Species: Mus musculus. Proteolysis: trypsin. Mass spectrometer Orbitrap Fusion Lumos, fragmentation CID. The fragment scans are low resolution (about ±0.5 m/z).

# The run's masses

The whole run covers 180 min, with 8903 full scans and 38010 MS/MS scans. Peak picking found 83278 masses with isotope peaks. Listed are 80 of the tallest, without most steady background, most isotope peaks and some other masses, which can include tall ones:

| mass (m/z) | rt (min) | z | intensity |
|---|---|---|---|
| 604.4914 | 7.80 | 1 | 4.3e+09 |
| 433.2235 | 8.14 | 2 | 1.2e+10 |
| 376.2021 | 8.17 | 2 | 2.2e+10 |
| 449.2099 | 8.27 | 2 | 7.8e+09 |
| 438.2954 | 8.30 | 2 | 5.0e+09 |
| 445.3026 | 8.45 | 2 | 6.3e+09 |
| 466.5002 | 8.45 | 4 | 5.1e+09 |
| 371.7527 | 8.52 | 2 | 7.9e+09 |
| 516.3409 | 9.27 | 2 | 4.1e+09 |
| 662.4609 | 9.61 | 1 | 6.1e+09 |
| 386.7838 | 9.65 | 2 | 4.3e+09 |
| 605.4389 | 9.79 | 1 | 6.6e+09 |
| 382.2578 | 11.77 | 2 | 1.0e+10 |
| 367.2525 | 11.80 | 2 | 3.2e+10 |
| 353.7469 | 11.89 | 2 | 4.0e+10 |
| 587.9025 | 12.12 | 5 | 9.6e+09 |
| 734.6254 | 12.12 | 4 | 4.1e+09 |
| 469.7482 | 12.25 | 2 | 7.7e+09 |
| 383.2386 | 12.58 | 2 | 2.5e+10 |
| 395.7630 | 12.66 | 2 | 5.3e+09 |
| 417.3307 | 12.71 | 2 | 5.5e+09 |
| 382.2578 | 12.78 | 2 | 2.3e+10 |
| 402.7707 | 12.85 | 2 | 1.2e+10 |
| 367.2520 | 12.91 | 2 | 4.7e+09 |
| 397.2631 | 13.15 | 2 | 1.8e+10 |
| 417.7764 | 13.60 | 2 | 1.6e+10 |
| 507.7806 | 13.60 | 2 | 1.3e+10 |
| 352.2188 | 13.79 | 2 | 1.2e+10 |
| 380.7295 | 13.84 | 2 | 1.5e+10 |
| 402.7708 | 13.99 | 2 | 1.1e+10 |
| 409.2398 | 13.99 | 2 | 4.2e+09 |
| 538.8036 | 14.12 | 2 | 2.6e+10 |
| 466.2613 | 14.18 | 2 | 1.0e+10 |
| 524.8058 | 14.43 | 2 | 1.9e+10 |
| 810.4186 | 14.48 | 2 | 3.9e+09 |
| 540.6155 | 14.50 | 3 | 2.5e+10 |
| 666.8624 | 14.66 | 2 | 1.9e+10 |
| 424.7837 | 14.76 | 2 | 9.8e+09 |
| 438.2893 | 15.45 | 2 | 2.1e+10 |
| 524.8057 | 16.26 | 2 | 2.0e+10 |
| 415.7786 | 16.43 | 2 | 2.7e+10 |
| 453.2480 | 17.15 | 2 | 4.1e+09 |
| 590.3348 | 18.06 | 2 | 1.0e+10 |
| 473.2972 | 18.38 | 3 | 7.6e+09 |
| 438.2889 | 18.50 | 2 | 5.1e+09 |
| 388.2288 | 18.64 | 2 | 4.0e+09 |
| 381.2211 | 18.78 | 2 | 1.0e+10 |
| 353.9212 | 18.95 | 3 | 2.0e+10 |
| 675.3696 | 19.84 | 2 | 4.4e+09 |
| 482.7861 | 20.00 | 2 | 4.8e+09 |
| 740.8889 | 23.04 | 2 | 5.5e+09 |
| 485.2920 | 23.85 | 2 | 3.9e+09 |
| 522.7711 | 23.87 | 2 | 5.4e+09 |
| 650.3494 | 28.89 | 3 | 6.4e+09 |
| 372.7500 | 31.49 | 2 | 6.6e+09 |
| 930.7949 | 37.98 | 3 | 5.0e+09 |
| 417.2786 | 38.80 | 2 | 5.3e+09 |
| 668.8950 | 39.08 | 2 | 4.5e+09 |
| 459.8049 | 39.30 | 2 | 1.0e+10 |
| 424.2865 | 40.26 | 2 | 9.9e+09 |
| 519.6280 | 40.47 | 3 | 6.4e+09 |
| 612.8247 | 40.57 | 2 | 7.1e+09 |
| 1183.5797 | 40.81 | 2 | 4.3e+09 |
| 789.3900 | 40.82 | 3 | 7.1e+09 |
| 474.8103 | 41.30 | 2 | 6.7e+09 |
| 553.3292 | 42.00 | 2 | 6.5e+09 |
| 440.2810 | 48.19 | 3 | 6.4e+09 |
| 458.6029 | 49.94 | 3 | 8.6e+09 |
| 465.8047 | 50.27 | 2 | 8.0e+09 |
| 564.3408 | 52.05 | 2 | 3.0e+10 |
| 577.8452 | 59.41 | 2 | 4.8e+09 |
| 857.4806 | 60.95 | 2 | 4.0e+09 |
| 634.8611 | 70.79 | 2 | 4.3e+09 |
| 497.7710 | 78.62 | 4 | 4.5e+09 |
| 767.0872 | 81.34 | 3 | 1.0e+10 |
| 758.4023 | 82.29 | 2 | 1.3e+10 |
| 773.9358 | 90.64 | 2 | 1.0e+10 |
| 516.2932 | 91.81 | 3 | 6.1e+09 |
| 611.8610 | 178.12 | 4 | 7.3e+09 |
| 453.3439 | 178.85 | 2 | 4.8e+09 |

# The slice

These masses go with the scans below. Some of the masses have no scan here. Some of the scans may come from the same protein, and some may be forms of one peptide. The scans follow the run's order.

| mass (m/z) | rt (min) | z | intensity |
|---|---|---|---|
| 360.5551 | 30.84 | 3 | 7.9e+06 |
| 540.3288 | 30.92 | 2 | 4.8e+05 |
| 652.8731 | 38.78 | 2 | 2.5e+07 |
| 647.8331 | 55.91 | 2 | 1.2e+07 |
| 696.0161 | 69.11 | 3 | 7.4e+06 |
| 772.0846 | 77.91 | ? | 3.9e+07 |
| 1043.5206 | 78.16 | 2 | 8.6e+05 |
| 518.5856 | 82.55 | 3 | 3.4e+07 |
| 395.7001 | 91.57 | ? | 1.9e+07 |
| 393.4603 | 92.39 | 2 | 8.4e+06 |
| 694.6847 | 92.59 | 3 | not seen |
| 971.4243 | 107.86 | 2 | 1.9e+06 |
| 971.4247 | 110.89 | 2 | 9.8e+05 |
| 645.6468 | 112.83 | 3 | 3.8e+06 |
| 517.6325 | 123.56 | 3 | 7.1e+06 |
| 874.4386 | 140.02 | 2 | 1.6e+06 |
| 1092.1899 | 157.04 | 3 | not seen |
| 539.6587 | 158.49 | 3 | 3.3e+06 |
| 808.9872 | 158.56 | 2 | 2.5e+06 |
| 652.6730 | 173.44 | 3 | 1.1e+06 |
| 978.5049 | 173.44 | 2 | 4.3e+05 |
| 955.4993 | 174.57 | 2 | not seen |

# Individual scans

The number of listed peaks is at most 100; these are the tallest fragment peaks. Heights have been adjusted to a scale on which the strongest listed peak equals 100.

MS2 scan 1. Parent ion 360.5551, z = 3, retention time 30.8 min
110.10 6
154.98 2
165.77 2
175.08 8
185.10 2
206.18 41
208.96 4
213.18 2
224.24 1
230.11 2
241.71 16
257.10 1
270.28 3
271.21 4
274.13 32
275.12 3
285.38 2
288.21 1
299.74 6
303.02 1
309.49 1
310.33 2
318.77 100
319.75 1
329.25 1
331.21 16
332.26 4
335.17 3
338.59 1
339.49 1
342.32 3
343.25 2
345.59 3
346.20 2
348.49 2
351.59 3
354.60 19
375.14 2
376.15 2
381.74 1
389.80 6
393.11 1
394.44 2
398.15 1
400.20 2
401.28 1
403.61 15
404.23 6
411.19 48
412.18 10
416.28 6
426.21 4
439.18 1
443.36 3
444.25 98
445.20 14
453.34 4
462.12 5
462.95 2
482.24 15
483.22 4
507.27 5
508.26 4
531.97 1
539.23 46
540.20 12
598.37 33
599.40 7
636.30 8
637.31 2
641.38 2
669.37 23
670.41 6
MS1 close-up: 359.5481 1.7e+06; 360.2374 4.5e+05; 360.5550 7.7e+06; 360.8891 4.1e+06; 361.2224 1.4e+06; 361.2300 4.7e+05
Interpreted peaks: 175.08 [y1 +R], 274.13 [y2 +V], 411.19 [y3 +H], 206.18 [y3^2+], 482.24 [y4 +A], 241.71 [y4^2+], 539.23 [y5 +G], 270.28 [y5^2+], 636.30 [y6 +P], 318.77 [y6^2+], 375.14 [y7^2+ +L], 331.21 [b1 +[TMT6plex]-T], 444.25 [b2 +L], 598.37 [b4 +PG], 299.74 [b4^2+], 669.37 [b5 +A], 335.17 [b5^2+], 403.61 [b6^2+ +H], 453.34 [b7^2+ +V], 426.21 [b2-H2O], 416.28 [a2], 354.60 [prec-H2O^3+], 110.10 [imm H], 412.18 [y3 iso1], 445.20 [b2 iso1], 483.22 [y4 iso1], 540.20 [y5 iso1], 599.40 [b4 iso1], 637.31 [y6 iso1], 670.41 [b5 iso1]
Possible sequences:
- [TMT6plex]-TLPGAHVR (99%)

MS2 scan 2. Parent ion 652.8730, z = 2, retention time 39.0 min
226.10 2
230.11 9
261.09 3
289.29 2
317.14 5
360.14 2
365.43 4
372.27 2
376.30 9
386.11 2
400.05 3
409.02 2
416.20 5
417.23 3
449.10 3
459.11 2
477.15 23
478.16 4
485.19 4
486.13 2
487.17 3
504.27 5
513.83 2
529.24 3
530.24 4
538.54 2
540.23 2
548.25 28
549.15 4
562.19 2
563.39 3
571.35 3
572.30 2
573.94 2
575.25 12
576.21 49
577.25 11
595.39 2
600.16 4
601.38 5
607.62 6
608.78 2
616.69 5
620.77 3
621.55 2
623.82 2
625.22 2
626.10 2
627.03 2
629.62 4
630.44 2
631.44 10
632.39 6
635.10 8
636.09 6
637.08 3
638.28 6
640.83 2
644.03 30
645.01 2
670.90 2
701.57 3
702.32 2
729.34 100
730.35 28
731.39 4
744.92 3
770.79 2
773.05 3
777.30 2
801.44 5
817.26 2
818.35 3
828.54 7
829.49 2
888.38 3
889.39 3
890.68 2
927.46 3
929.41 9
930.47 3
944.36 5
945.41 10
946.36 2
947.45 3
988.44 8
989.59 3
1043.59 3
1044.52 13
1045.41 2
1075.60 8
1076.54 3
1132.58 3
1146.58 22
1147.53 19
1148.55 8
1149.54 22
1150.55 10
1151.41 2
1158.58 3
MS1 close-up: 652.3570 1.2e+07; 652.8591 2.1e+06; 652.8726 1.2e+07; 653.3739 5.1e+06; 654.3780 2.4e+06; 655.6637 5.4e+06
Interpreted peaks: 376.30 [y1 +K[TMT6plex]], 504.27 [y2 +Q], 575.25 [y3 +A], 729.34 [y5 +PG], 988.44 [y7 +C[Carbamidomethyl]V], 317.14 [b1 +[TMT6plex]-S], 477.15 [b2 +C[Carbamidomethyl]], 576.21 [b3 +V], 730.35 [b5 +PG], 801.44 [b6 +A], 929.41 [b7 +Q], 449.10 [a2], 548.25 [a3], 644.03 [prec-H2O^2+], 478.16 [b2 iso1], 577.25 [b3 iso1], 731.39 [b5 iso1], 930.47 [b7 iso1], 989.59 [y7 iso1]
Possible sequences:
- [TMT6plex]-SC[Carbamidomethyl]VPGAQK[TMT6plex] (99%)

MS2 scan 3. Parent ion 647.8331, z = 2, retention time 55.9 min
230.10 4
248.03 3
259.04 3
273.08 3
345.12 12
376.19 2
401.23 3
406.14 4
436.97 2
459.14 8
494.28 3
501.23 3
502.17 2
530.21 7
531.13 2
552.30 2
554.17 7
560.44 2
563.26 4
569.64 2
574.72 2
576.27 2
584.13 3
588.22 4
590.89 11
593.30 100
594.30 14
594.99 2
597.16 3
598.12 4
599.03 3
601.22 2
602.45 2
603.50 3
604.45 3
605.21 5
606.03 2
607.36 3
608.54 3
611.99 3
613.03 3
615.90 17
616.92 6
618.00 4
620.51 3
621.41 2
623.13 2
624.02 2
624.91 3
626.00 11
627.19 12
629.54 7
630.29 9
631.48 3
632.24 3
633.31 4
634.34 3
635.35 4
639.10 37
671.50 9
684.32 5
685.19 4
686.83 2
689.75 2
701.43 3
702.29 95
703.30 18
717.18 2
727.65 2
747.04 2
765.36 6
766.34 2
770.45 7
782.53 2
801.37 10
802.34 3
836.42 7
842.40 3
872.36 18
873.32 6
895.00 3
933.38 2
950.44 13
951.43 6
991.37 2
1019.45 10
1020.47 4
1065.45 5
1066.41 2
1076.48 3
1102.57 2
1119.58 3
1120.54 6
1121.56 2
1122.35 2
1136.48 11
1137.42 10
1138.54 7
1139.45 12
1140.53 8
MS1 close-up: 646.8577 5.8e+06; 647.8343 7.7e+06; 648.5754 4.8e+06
Interpreted peaks: 494.28 [y4], 593.30 [y5 +V], 765.36 [y7 +GD], 836.42 [y8 +A], 950.44 [y9 +N], 345.12 [b1 +[TMT6plex]-D], 459.14 [b2 +N], 530.21 [b3 +A], 702.29 [b5 +GD], 801.37 [b6 +V], 872.36 [b7 +A], 1019.45 [b8 +F], 1120.54 [b9 +T], 259.04 [y2-NH3], 406.14 [y3-NH3], 576.27 [y5-NH3], 933.38 [y9-NH3], 684.32 [b5-H2O], 1102.57 [b9-H2O], 639.10 [prec-H2O^2+], 531.13 [b3 iso1], 594.30 [y5 iso1], 703.30 [b5 iso1], 766.34 [y7 iso1], 802.34 [b6 iso1], 873.32 [b7 iso1], 951.43 [y9 iso1], 1020.47 [b8 iso1], 1121.56 [b9 iso1]
Possible sequences:
- [TMT6plex]-DNAGDVAFTR (99%)

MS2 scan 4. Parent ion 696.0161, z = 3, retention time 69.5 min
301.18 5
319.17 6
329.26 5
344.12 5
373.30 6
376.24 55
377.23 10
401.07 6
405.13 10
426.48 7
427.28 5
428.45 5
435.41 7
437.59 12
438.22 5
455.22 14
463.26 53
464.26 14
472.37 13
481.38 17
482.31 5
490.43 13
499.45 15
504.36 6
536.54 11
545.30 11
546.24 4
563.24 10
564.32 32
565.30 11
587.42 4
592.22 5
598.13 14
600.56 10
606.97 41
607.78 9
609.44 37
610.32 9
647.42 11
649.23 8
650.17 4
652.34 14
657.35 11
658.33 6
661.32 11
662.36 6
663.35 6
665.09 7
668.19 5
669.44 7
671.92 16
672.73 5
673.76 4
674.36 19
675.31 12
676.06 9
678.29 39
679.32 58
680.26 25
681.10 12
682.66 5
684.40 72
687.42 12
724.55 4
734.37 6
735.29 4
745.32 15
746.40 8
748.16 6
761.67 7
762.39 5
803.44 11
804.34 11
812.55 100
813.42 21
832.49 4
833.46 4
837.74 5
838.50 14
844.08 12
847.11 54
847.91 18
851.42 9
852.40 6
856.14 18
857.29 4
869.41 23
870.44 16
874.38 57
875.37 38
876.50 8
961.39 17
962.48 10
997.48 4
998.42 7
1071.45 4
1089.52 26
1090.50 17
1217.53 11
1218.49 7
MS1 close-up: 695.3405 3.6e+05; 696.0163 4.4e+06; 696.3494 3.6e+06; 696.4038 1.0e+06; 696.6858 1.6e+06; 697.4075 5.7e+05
Interpreted peaks: 376.24 [y1 +K[TMT6plex]], 463.26 [y2 +S], 564.32 [y3 +T], 679.32 [y4 +D], 869.41 [y5 +W[Trp->Kynurenin]], 997.48 [y6 +Q], 499.45 [y6^2+], 563.24 [y7^2+ +Q], 606.97 [y8^2+ +S], 329.26 [b1 +[TMT6plex]-V], 545.30 [b3 +SE], 674.36 [b4 +E], 745.32 [b5 +A], 874.38 [b6 +E], 961.39 [b7 +S], 481.38 [b7^2+], 1089.52 [b8 +Q], 1217.53 [b9 +Q], 609.44 [b9^2+], 812.55 [b12^2+ +W[Trp->Kynurenin]DT], 856.14 [b13^2+ +S], 661.32 [y4-H2O], 851.42 [y5-H2O], 472.37 [b7-H2O^2+], 1071.45 [b8-H2O], 803.44 [b12-H2O^2+], 847.11 [b13-H2O^2+], 301.18 [a1], 377.23 [y1 iso1], 464.26 [y2 iso1], 565.30 [y3 iso1], 662.36 [y4-H2O iso1], 680.26 [y4 iso1], 746.40 [b5 iso1], 870.44 [y5 iso1], 875.37 [b6 iso1], 962.48 [b7 iso1], 1090.50 [b8 iso1], 1218.49 [b9 iso1]
Possible sequences:
- [TMT6plex]-VSEEAESQQW[Trp->Kynurenin]DTSK[TMT6plex] (90%)

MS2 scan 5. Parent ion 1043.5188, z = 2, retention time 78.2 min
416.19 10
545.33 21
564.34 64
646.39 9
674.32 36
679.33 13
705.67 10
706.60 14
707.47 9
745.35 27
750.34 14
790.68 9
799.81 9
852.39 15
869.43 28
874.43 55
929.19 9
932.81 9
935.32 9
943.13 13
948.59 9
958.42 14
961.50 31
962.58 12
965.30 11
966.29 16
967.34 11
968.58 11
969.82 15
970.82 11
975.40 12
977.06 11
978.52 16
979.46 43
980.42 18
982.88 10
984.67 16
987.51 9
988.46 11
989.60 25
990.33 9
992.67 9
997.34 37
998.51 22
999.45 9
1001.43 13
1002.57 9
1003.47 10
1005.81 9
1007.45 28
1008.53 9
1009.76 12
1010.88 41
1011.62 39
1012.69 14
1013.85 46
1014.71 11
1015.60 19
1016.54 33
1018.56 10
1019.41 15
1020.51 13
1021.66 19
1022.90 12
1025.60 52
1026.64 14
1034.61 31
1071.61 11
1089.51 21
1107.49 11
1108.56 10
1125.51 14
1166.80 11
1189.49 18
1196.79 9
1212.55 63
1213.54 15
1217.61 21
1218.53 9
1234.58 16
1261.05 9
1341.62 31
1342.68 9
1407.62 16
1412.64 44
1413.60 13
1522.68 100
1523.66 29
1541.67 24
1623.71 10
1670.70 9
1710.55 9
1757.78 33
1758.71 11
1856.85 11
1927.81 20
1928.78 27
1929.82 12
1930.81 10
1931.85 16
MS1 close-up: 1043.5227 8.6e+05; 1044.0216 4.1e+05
Same neutral mass as scan 4, in a different charge state, but 9 min later. The peaks in common include scan 4's b6, b7, b8, b9, y3, y4, y5 and y6.
Interpreted peaks: 564.34 [y3 +TSK[TMT6plex]], 679.33 [y4 +D], 869.43 [y5 +W[Trp->Kynurenin]], 997.34 [y6 +Q], 1125.51 [y7 +Q], 1212.55 [y8 +S], 1341.62 [y9 +E], 1412.64 [y10 +A], 1541.67 [y11 +E], 1670.70 [y12 +E], 1757.78 [y13 +S], 416.19 [b2 +[TMT6plex]-VS], 545.33 [b3 +E], 674.32 [b4 +E], 745.35 [b5 +A], 874.43 [b6 +E], 961.50 [b7 +S], 1089.51 [b8 +Q], 1217.61 [b9 +Q], 1407.62 [b10 +W[Trp->Kynurenin]], 1522.68 [b11 +D], 1623.71 [b12 +T], 852.39 [y5-NH3], 979.46 [y6-H2O], 1107.49 [y7-H2O], 646.39 [a4], 1034.61 [prec-H2O^2+], 962.58 [b7 iso1], 998.51 [y6 iso1], 1213.54 [y8 iso1], 1218.53 [b9 iso1], 1342.68 [y9 iso1], 1413.60 [y10 iso1], 1758.71 [y13 iso1]
Possible sequences:
- [TMT6plex]-VSEEAESQQW[Trp->Kynurenin]DTSK[TMT6plex] (90%)

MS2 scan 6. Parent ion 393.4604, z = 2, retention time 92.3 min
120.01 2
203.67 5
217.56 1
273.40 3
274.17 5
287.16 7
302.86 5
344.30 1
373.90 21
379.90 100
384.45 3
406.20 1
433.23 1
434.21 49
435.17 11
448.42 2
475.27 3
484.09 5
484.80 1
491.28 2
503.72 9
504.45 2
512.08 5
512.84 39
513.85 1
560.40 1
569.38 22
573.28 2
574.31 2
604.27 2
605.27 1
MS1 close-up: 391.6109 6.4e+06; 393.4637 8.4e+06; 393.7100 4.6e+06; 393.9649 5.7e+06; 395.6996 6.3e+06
Interpreted peaks: nothing assigned
Possible sequences: no confident match

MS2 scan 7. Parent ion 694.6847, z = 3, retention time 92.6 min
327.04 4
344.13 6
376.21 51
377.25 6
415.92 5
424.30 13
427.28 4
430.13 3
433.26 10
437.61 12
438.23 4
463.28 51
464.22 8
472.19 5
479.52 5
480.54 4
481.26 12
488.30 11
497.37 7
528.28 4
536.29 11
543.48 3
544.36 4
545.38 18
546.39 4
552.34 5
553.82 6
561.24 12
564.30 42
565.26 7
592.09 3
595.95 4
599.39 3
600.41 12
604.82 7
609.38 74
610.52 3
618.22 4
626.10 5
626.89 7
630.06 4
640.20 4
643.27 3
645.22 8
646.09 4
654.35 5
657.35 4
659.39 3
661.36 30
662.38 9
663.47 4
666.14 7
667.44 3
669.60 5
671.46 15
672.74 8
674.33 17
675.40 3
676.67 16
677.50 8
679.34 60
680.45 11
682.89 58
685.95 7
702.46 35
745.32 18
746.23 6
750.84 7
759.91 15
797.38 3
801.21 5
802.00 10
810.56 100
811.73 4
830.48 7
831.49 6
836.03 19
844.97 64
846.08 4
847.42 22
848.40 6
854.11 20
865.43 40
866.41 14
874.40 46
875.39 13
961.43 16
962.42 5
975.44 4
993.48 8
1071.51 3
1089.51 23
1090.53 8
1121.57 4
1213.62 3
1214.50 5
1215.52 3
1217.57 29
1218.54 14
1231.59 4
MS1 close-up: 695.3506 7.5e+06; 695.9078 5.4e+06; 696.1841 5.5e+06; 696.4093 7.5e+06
Compared with scan 5, the neutral mass is about 3.99 Da lighter. Shared peaks include scan 5's b4, b5, b6, b7, b8, b9, y3 and y4. Moved by the same mass: scan 5's y5 to 865.43, y6 to 993.48, y7 to 1121.57.
Interpreted peaks: 376.21 [y1 +K[TMT6plex]], 463.28 [y2 +S], 564.30 [y3 +T], 679.34 [y4 +D], 865.43 [y5 +W], 433.26 [y5^2+], 993.48 [y6 +Q], 1121.57 [y7 +Q], 561.24 [y7^2+], 604.82 [y8^2+ +S], 674.33 [b4], 745.32 [b5 +A], 874.40 [b6 +E], 961.43 [b7 +S], 481.26 [b7^2+], 1089.51 [b8 +Q], 1217.57 [b9 +Q], 609.38 [b9^2+], 702.46 [b10^2+ +W], 759.91 [b11^2+ +D], 810.56 [b12^2+ +T], 854.11 [b13^2+ +S], 661.36 [y4-H2O], 847.42 [y5-H2O], 975.44 [y6-H2O], 1071.51 [b8-H2O], 536.29 [b8-H2O^2+], 600.41 [b9-H2O^2+], 844.97 [b13-H2O^2+], 545.38 [b3 or b8^2+], 377.25 [y1 iso1], 464.22 [y2 iso1], 565.26 [y3 iso1], 662.38 [y4-H2O iso1], 675.40 [b4 iso1], 680.45 [y4 iso1], 746.23 [b5 iso1], 866.41 [y5 iso1], 875.39 [b6 iso1], 962.42 [b7 iso1], 1090.53 [b8 iso1], 1218.54 [b9 iso1]
Possible sequences:
- [TMT6plex]-VSEEAESQQWDTSK[TMT6plex] (99%)

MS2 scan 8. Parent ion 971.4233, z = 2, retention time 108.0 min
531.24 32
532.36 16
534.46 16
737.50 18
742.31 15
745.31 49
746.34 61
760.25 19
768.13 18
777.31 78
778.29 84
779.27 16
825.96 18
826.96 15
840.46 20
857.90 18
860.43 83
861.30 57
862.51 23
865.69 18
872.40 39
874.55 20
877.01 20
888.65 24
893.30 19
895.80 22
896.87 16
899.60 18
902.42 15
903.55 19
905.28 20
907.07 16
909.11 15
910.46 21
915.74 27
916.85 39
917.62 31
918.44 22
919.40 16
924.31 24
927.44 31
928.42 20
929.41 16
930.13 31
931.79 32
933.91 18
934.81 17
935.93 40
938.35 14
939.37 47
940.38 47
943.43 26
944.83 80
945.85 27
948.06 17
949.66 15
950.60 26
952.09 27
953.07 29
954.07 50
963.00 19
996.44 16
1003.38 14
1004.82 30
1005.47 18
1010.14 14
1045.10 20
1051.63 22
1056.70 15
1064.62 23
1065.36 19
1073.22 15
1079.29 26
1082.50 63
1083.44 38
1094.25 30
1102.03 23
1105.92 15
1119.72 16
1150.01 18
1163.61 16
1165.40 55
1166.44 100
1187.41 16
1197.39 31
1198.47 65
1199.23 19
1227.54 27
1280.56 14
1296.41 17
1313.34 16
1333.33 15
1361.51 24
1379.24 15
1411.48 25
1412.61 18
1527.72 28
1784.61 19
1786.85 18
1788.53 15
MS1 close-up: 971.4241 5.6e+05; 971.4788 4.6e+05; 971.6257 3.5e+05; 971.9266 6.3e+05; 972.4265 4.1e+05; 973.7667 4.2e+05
Interpreted peaks: 777.31 [y7], 1082.50 [y9 +W[Trp->Kynurenin]D], 1197.39 [y10 +D], 1411.48 [y12 +VD], 531.24 [b2 +[TMT6plex]-WD], 745.31 [b4 +VD], 860.43 [b5 +D], 1165.40 [b7 +W[Trp->Kynurenin]D], 760.25 [y7-NH3], 1065.36 [y9-NH3], 861.30 [b5 iso1], 1083.44 [y9 iso1], 1412.61 [y12 iso1]
Possible sequences:
- [TMT6plex]-WDVDDW[Trp->Kynurenin]DNENSSAR (40%)

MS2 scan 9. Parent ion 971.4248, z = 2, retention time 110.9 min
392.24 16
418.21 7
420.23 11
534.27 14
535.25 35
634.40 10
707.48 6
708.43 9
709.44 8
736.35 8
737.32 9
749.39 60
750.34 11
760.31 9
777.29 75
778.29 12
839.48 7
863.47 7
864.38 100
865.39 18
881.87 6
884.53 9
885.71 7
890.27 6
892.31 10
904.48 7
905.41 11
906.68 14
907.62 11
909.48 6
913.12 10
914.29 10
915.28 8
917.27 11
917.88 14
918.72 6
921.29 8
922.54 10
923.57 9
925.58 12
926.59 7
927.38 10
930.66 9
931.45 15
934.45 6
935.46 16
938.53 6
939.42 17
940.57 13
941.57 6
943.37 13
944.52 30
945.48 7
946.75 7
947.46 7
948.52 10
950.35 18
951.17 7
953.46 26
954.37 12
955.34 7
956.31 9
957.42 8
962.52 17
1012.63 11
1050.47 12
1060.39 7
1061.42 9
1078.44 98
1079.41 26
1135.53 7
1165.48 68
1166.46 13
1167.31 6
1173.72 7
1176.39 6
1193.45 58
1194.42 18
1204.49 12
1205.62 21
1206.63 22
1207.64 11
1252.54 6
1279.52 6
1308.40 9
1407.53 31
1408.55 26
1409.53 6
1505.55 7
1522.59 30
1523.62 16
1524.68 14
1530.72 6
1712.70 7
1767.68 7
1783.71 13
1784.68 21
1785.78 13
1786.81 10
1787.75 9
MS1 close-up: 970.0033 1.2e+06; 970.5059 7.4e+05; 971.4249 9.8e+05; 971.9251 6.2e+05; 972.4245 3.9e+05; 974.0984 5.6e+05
Interpreted peaks: 534.27 [y5], 777.29 [y7 +NE], 892.31 [y8 +D], 1078.44 [y9 +W], 1193.45 [y10 +D], 1308.40 [y11 +D], 1407.53 [y12 +V], 535.25 [b2 +[TMT6plex]-W[Trp->Kynurenin]D], 634.40 [b3 +V], 749.39 [b4 +D], 864.38 [b5 +D], 1050.47 [b6 +W], 1165.48 [b7 +D], 1279.52 [b8 +N], 1767.68 [b13], 760.31 [y7-NH3], 1060.39 [y9-H2O], 1061.42 [y9-NH3], 1176.39 [y10-NH3], 392.24 [a1], 420.23 [y4 or b1], 1522.59 [y13 or b10], 962.52 [prec-H2O^2+], 750.34 [b4 iso1], 778.29 [y7 iso1], 865.39 [b5 iso1], 1079.41 [y9 iso1], 1166.46 [b7 iso1], 1194.42 [y10 iso1]
Possible sequences:
- [TMT6plex]-W[Trp->Kynurenin]DVDDWDNENSSAR (90%)

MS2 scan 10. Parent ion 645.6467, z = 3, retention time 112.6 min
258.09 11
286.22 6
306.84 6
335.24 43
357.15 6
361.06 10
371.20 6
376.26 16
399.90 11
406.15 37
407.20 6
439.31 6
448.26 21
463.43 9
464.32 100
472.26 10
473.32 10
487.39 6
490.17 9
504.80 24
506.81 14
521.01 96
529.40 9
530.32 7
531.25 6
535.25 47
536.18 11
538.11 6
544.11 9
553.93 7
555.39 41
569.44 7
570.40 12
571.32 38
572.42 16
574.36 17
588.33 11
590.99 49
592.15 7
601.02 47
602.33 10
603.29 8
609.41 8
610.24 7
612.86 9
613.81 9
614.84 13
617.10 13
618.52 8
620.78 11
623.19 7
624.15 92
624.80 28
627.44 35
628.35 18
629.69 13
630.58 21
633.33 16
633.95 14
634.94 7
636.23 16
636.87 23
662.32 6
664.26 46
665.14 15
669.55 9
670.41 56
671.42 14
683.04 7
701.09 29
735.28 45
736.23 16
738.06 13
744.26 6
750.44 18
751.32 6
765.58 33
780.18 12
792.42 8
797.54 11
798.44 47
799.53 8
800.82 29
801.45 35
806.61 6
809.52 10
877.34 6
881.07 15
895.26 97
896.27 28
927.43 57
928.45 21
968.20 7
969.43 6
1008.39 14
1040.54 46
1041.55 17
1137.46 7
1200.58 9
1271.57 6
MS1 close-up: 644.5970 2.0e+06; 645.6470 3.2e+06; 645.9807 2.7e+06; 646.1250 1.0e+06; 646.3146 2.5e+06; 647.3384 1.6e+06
Interpreted peaks: 335.24 [y2 +C[Carbamidomethyl]R], 406.15 [y3 +A], 535.25 [y4 +E], 664.26 [y5 +E], 735.28 [y6 +A], 895.26 [y7 +C[Carbamidomethyl]], 448.26 [y7^2+], 1008.39 [y8 +I], 504.80 [y8^2+], 1137.46 [y9 +E], 569.44 [y9^2+], 633.33 [y10^2+ +Q], 683.04 [y11^2+ +V], 472.26 [b2 +[TMT6plex]-NQ], 571.32 [b3 +V], 670.41 [b4 +V], 798.44 [b5 +Q], 927.43 [b6 +E], 1040.54 [b7 +I], 521.01 [b7^2+], 1200.58 [b8 +C[Carbamidomethyl]], 601.02 [b8^2+], 1271.57 [b9 +A], 636.23 [b9^2+], 701.09 [b10^2+ +E], 765.58 [b11^2+ +E], 800.82 [b12^2+ +A], 881.07 [b13^2+ +C[Carbamidomethyl]], 877.34 [y7-H2O], 439.31 [y7-H2O^2+], 627.44 [b9-H2O^2+], 407.20 [y3 iso1], 536.18 [y4 iso1], 572.42 [b3 iso1], 665.14 [y5 iso1], 671.42 [b4 iso1], 736.23 [y6 iso1], 799.53 [b5 iso1], 896.27 [y7 iso1], 928.45 [b6 iso1], 1041.55 [b7 iso1]
Possible sequences:
- [TMT6plex]-NQVVQEIC[Carbamidomethyl]AEEAC[Carbamidomethyl]R (99%)

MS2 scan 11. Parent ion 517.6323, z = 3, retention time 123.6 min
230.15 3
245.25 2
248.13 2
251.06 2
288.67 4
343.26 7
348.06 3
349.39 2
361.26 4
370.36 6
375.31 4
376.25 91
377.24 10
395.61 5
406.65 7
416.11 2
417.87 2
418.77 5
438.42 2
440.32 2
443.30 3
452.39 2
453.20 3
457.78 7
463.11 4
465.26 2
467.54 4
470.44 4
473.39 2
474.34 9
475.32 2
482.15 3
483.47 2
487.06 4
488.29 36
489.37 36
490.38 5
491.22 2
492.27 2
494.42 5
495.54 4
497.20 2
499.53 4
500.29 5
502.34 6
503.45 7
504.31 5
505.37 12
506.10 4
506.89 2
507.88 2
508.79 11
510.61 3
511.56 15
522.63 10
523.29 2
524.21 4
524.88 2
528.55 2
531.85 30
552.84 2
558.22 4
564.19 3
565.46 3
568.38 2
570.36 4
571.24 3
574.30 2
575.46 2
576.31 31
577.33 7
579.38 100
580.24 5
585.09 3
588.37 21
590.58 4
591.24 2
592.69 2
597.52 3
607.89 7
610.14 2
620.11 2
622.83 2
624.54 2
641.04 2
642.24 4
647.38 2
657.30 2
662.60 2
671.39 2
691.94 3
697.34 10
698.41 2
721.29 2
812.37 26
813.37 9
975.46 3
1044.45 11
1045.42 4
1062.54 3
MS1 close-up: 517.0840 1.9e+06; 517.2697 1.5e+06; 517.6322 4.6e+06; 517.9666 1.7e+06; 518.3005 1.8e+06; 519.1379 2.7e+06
Interpreted peaks: 376.25 [y1 +K[TMT6plex]], 489.37 [y2 +L], 576.31 [y3 +S], 343.26 [b1 +[TMT6plex]-I], 440.32 [b2 +P], 568.38 [b4 +AG], 697.34 [b5 +E], 812.37 [b6 +D], 975.46 [b7 +Y], 488.29 [b7^2+], 1062.54 [b8 +S], 531.85 [b8^2+], 588.37 [b9^2+ +L], 1044.45 [b8-H2O], 522.63 [b8-H2O^2+], 579.38 [b9-H2O^2+], 377.24 [y1 iso1], 490.38 [y2 iso1], 577.33 [y3 iso1], 698.41 [b5 iso1], 813.37 [b6 iso1], 1045.42 [b8-H2O iso1]
Possible sequences:
- [TMT6plex]-IPAGEDYSLK[TMT6plex] (99%)

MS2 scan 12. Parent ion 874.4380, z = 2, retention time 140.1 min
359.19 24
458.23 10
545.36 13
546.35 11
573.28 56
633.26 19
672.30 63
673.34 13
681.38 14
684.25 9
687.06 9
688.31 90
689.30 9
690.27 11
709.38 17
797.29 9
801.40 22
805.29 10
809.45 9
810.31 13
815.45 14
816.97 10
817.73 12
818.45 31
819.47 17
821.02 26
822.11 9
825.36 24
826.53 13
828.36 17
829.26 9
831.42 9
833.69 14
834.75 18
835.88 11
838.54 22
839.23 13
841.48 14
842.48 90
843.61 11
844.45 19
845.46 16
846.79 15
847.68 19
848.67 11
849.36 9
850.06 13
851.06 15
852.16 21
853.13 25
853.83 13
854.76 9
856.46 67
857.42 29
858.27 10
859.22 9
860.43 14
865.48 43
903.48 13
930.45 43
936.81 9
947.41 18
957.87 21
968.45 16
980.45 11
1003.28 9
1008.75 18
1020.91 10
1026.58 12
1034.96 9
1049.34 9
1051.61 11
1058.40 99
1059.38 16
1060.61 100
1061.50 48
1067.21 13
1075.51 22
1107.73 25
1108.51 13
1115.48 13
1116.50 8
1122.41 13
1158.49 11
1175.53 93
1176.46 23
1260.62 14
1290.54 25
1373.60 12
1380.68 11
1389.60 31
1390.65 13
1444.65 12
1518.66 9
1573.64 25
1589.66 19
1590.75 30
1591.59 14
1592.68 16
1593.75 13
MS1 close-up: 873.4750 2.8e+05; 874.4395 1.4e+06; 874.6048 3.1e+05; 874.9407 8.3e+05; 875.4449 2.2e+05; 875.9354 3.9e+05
Interpreted peaks: 690.27 [y5], 818.45 [y6 +Q], 947.41 [y7 +E], 1060.61 [y8 +L], 1175.53 [y9 +D], 1290.54 [y10 +D], 1389.60 [y11 +V], 359.19 [b1 +[TMT6plex]-E], 458.23 [b2 +V], 573.28 [b3 +D], 688.31 [b4 +D], 801.40 [b5 +L], 930.45 [b6 +E], 1058.40 [b7 +Q], 1260.62 [b8 +W[Oxidation]], 1373.60 [b9 +I], 1444.65 [b10 +A], 1573.64 [b11 +E], 672.30 [y5-H2O], 1158.49 [y9-NH3], 545.36 [a3], 865.48 [prec-H2O^2+], 689.30 [b4 iso1], 819.47 [y6 iso1], 1059.38 [b7 iso1], 1061.50 [y8 iso1], 1176.46 [y9 iso1], 1390.65 [y11 iso1]
Possible sequences:
- [TMT6plex]-EVDDLEQW[Oxidation]IAER (90%)

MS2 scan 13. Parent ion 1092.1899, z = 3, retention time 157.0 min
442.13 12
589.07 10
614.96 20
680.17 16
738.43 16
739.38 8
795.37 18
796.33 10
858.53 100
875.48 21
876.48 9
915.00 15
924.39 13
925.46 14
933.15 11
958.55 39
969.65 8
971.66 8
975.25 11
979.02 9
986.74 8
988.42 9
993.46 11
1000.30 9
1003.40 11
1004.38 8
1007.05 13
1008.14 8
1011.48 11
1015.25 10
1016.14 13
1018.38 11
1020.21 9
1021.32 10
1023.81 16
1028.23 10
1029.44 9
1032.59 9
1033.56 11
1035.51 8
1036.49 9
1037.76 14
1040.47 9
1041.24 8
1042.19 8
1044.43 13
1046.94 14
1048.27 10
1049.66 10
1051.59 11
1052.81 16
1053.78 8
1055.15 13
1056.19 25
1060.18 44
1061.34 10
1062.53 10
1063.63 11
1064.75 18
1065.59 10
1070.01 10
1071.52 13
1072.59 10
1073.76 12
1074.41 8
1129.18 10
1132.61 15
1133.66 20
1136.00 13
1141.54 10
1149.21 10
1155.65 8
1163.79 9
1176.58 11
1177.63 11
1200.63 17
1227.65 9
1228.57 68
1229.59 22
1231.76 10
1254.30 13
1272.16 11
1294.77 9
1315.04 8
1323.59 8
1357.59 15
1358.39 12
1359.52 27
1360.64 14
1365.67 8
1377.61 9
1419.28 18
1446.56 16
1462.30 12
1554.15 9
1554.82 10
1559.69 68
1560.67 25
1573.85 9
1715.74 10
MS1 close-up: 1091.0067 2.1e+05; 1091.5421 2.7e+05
Interpreted peaks: 875.48 [y6], 1228.57 [y9 +PQQ], 1715.74 [y13], 858.53 [y13^2+], 915.00 [y14^2+ +L], 1446.56 [b11], 1559.69 [b12 +L], 1200.63 [b19^2+], 442.13 [b2-NH3], 958.55 [y15^2+ or b15^2+], 1003.40 [b7 or y7], 1359.52 [b10 or y10], 876.48 [y6 iso1], 1229.59 [y9 iso1], 1560.67 [b12 iso1]
Possible sequences:
- [TMT6plex]-NDTADQEENLSLPQMMPQQPADESK[TMT6plex] (90%)

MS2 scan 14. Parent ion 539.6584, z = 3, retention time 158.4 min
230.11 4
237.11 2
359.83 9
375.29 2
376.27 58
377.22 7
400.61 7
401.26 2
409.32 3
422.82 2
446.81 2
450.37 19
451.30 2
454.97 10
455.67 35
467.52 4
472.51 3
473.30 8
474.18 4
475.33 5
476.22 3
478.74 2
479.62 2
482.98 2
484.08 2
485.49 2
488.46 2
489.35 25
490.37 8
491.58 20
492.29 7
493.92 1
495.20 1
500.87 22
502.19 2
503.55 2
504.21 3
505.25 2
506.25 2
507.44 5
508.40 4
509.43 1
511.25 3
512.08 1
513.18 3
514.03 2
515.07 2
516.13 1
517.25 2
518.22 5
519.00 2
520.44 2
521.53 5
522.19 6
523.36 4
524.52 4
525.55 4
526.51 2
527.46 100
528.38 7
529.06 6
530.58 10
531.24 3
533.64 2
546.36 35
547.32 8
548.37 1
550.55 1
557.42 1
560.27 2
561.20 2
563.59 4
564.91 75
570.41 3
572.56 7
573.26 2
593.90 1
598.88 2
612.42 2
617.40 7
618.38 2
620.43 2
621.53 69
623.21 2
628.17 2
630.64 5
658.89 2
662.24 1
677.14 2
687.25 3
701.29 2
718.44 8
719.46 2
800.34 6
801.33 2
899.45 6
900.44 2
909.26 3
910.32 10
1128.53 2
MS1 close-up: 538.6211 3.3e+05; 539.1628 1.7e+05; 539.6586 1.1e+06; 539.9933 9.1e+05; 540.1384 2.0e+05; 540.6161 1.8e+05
Interpreted peaks: 376.27 [y1 +K[TMT6plex]], 489.35 [y2 +L], 546.36 [y3 +G], 617.40 [y4 +A], 718.44 [y5 +T], 359.83 [y5^2+], 409.32 [y6^2+ +V], 573.26 [b3 +[TMT6plex]-DID], 701.29 [b4 +Q], 800.34 [b5 +V], 899.45 [b6 +V], 450.37 [b6^2+], 500.87 [b7^2+ +T], 564.91 [b9^2+ +AG], 621.53 [b10^2+ +L], 527.46 [b8-H2O^2+], 377.22 [y1 iso1], 490.37 [y2 iso1], 547.32 [y3 iso1], 618.38 [y4 iso1], 719.46 [y5 iso1], 801.33 [b5 iso1], 900.44 [b6 iso1]
Possible sequences:
- [TMT6plex]-DIDQVVTAGLK[TMT6plex] (99%)

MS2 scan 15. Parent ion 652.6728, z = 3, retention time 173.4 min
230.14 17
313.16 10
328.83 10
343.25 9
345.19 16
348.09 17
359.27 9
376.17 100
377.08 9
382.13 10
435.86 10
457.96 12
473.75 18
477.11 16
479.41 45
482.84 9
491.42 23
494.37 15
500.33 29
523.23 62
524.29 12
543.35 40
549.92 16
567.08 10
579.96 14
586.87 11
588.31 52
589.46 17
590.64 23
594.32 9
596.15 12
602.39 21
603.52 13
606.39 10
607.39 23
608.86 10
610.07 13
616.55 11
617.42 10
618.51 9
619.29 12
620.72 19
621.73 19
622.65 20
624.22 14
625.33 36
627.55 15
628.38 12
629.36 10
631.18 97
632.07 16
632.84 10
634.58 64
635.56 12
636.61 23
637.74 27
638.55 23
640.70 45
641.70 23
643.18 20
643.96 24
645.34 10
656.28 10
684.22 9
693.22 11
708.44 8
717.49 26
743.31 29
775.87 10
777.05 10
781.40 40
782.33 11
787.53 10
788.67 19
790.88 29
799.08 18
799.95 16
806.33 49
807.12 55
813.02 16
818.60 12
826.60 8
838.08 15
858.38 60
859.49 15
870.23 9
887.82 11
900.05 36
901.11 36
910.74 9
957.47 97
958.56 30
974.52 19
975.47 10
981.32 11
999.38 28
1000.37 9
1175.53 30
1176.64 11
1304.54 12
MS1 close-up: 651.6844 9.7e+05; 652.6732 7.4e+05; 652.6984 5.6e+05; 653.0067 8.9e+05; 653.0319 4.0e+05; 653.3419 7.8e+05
Interpreted peaks: 376.17 [y1 +K[TMT6plex]], 523.23 [y2 +M[Oxidation]], 781.40 [y4 +EE], 999.38 [y5 +W[Dioxidation]], 500.33 [y5^2+], 549.92 [y6^2+ +V], 607.39 [y7^2+ +D], 807.12 [y11^2+], 343.25 [b1 +[TMT6plex]-L], 543.35 [b3 +AE], 656.28 [b4 +I], 743.31 [b5 +S], 858.38 [b6 +D], 957.47 [b7 +V], 479.41 [b7^2+], 1175.53 [b8 +W[Dioxidation]], 588.31 [b8^2+], 1304.54 [b9 +E], 717.49 [b10^2+ +E], 790.88 [b11^2+ +M[Oxidation]], 377.08 [y1 iso1], 524.29 [y2 iso1], 782.33 [y4 iso1], 859.49 [b6 iso1], 958.56 [b7 iso1], 1000.37 [y5 iso1], 1176.64 [b8 iso1]
Possible sequences:
- [TMT6plex]-LAEISDVW[Dioxidation]EEM[Oxidation]K[TMT6plex] (90%)

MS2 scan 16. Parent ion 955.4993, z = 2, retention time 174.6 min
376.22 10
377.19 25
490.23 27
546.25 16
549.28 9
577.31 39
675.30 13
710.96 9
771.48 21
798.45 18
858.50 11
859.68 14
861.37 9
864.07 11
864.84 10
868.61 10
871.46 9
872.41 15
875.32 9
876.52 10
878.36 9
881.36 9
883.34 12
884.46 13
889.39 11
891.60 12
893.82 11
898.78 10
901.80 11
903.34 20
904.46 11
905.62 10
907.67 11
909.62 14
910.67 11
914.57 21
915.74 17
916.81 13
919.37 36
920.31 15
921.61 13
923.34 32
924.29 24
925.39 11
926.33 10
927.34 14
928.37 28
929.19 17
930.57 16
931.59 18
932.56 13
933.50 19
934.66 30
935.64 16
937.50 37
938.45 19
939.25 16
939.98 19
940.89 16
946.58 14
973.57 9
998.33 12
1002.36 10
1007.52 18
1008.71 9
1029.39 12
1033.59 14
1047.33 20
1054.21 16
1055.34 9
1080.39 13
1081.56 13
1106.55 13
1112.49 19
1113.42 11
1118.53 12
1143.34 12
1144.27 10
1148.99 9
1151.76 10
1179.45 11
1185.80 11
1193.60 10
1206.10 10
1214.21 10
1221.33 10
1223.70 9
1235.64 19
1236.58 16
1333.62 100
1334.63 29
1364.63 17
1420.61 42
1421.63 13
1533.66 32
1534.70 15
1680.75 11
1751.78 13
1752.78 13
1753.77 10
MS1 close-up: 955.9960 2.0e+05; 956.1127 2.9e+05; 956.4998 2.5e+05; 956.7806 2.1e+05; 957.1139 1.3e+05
Interpreted peaks: 546.25 [y6], 675.30 [y7 +E], 903.34 [y9 +VE], 1179.45 [y11 +FE], 1236.58 [y12 +G], 1333.62 [y13 +P], 1420.61 [y14 +S], 710.96 [y14^2+], 1533.66 [y15 +L], 377.19 [b1 +[TMT6plex]-F], 490.23 [b2 +L], 577.31 [b3 +S], 878.36 [b6 +PGF], 1007.52 [b7 +E], 1106.55 [b8 +V], 1235.64 [b9 +E], 1364.63 [b10 +E], 549.28 [a3], 946.58 [prec-H2O^2+], 904.46 [y9 iso1], 1008.71 [b7 iso1], 1334.63 [y13 iso1], 1421.63 [y14 iso1], 1534.70 [y15 iso1]
Possible sequences:
- [TMT6plex]-FLSPGFEVEEAGVSGR (98%)

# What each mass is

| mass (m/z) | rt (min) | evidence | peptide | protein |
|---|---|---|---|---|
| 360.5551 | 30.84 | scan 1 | [TMT6plex]-TLPGAHVR | Col6a6 |
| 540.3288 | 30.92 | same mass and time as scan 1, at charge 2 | [TMT6plex]-TLPGAHVR | Col6a6 |
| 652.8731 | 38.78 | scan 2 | [TMT6plex]-SC[Carbamidomethyl]VPGAQK[TMT6plex] | Ltf |
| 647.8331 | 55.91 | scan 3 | [TMT6plex]-DNAGDVAFTR | Ltf |
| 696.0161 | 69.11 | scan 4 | [TMT6plex]-VSEEAESQQW[Trp->Kynurenin]DTSK[TMT6plex] | Sptbn1 |
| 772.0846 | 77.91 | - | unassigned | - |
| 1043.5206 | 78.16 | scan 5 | [TMT6plex]-VSEEAESQQW[Trp->Kynurenin]DTSK[TMT6plex] | Sptbn1 |
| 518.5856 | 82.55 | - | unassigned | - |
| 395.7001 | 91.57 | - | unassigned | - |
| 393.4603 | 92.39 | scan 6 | unassigned | - |
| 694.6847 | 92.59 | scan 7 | [TMT6plex]-VSEEAESQQWDTSK[TMT6plex] | Sptbn1 |
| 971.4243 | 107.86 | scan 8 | [TMT6plex]-WDVDDW[Trp->Kynurenin]DNENSSAR (only a guess) | Sptbn1, if the peptide is right |
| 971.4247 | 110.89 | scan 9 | [TMT6plex]-W[Trp->Kynurenin]DVDDWDNENSSAR | Sptbn1 |
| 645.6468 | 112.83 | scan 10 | [TMT6plex]-NQVVQEIC[Carbamidomethyl]AEEAC[Carbamidomethyl]R | Col6a6 |
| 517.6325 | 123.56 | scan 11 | [TMT6plex]-IPAGEDYSLK[TMT6plex] | Sugt1 |
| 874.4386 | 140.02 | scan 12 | [TMT6plex]-EVDDLEQW[Oxidation]IAER | Sptbn1 |
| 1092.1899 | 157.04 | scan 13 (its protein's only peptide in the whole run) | [TMT6plex]-NDTADQEENLSLPQMMPQQPADESK[TMT6plex] | Cmya5 (rests on one peptide) |
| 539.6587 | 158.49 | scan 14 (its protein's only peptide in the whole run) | [TMT6plex]-DIDQVVTAGLK[TMT6plex] | Ggt1 (rests on one peptide) |
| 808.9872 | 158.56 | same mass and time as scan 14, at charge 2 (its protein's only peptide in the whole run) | [TMT6plex]-DIDQVVTAGLK[TMT6plex] | Ggt1 (rests on one peptide) |
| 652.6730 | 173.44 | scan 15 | [TMT6plex]-LAEISDVW[Dioxidation]EEM[Oxidation]K[TMT6plex] | Sptbn1 |
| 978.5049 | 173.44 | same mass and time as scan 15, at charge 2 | [TMT6plex]-LAEISDVW[Dioxidation]EEM[Oxidation]K[TMT6plex] | Sptbn1 |
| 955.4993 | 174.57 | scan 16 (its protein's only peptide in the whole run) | [TMT6plex]-FLSPGFEVEEAGVSGR | Adamts17 (rests on one peptide) |

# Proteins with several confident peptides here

- Scans 1 and 10: 2 peptides of Collagen alpha-6(VI) chain (Col6a6, Q8C6K9). These scans cover residues 603-616 and 1856-1863 of its 2265 residues.
- Scans 2 and 3: 2 peptides of Lactotransferrin (Ltf, P08071). These scans cover residues 174-181 and 219-228 of its 707 residues.
- Scans 4, 5, 7, 9, 12 and 15: 4 peptides of Spectrin beta chain, non-erythrocytic 1 (Sptbn1, Q62261). These scans cover residues 25-38, 1037-1048, 1706-1717 and 2109-2122 of its 2363 residues. Scan 8 may belong here too.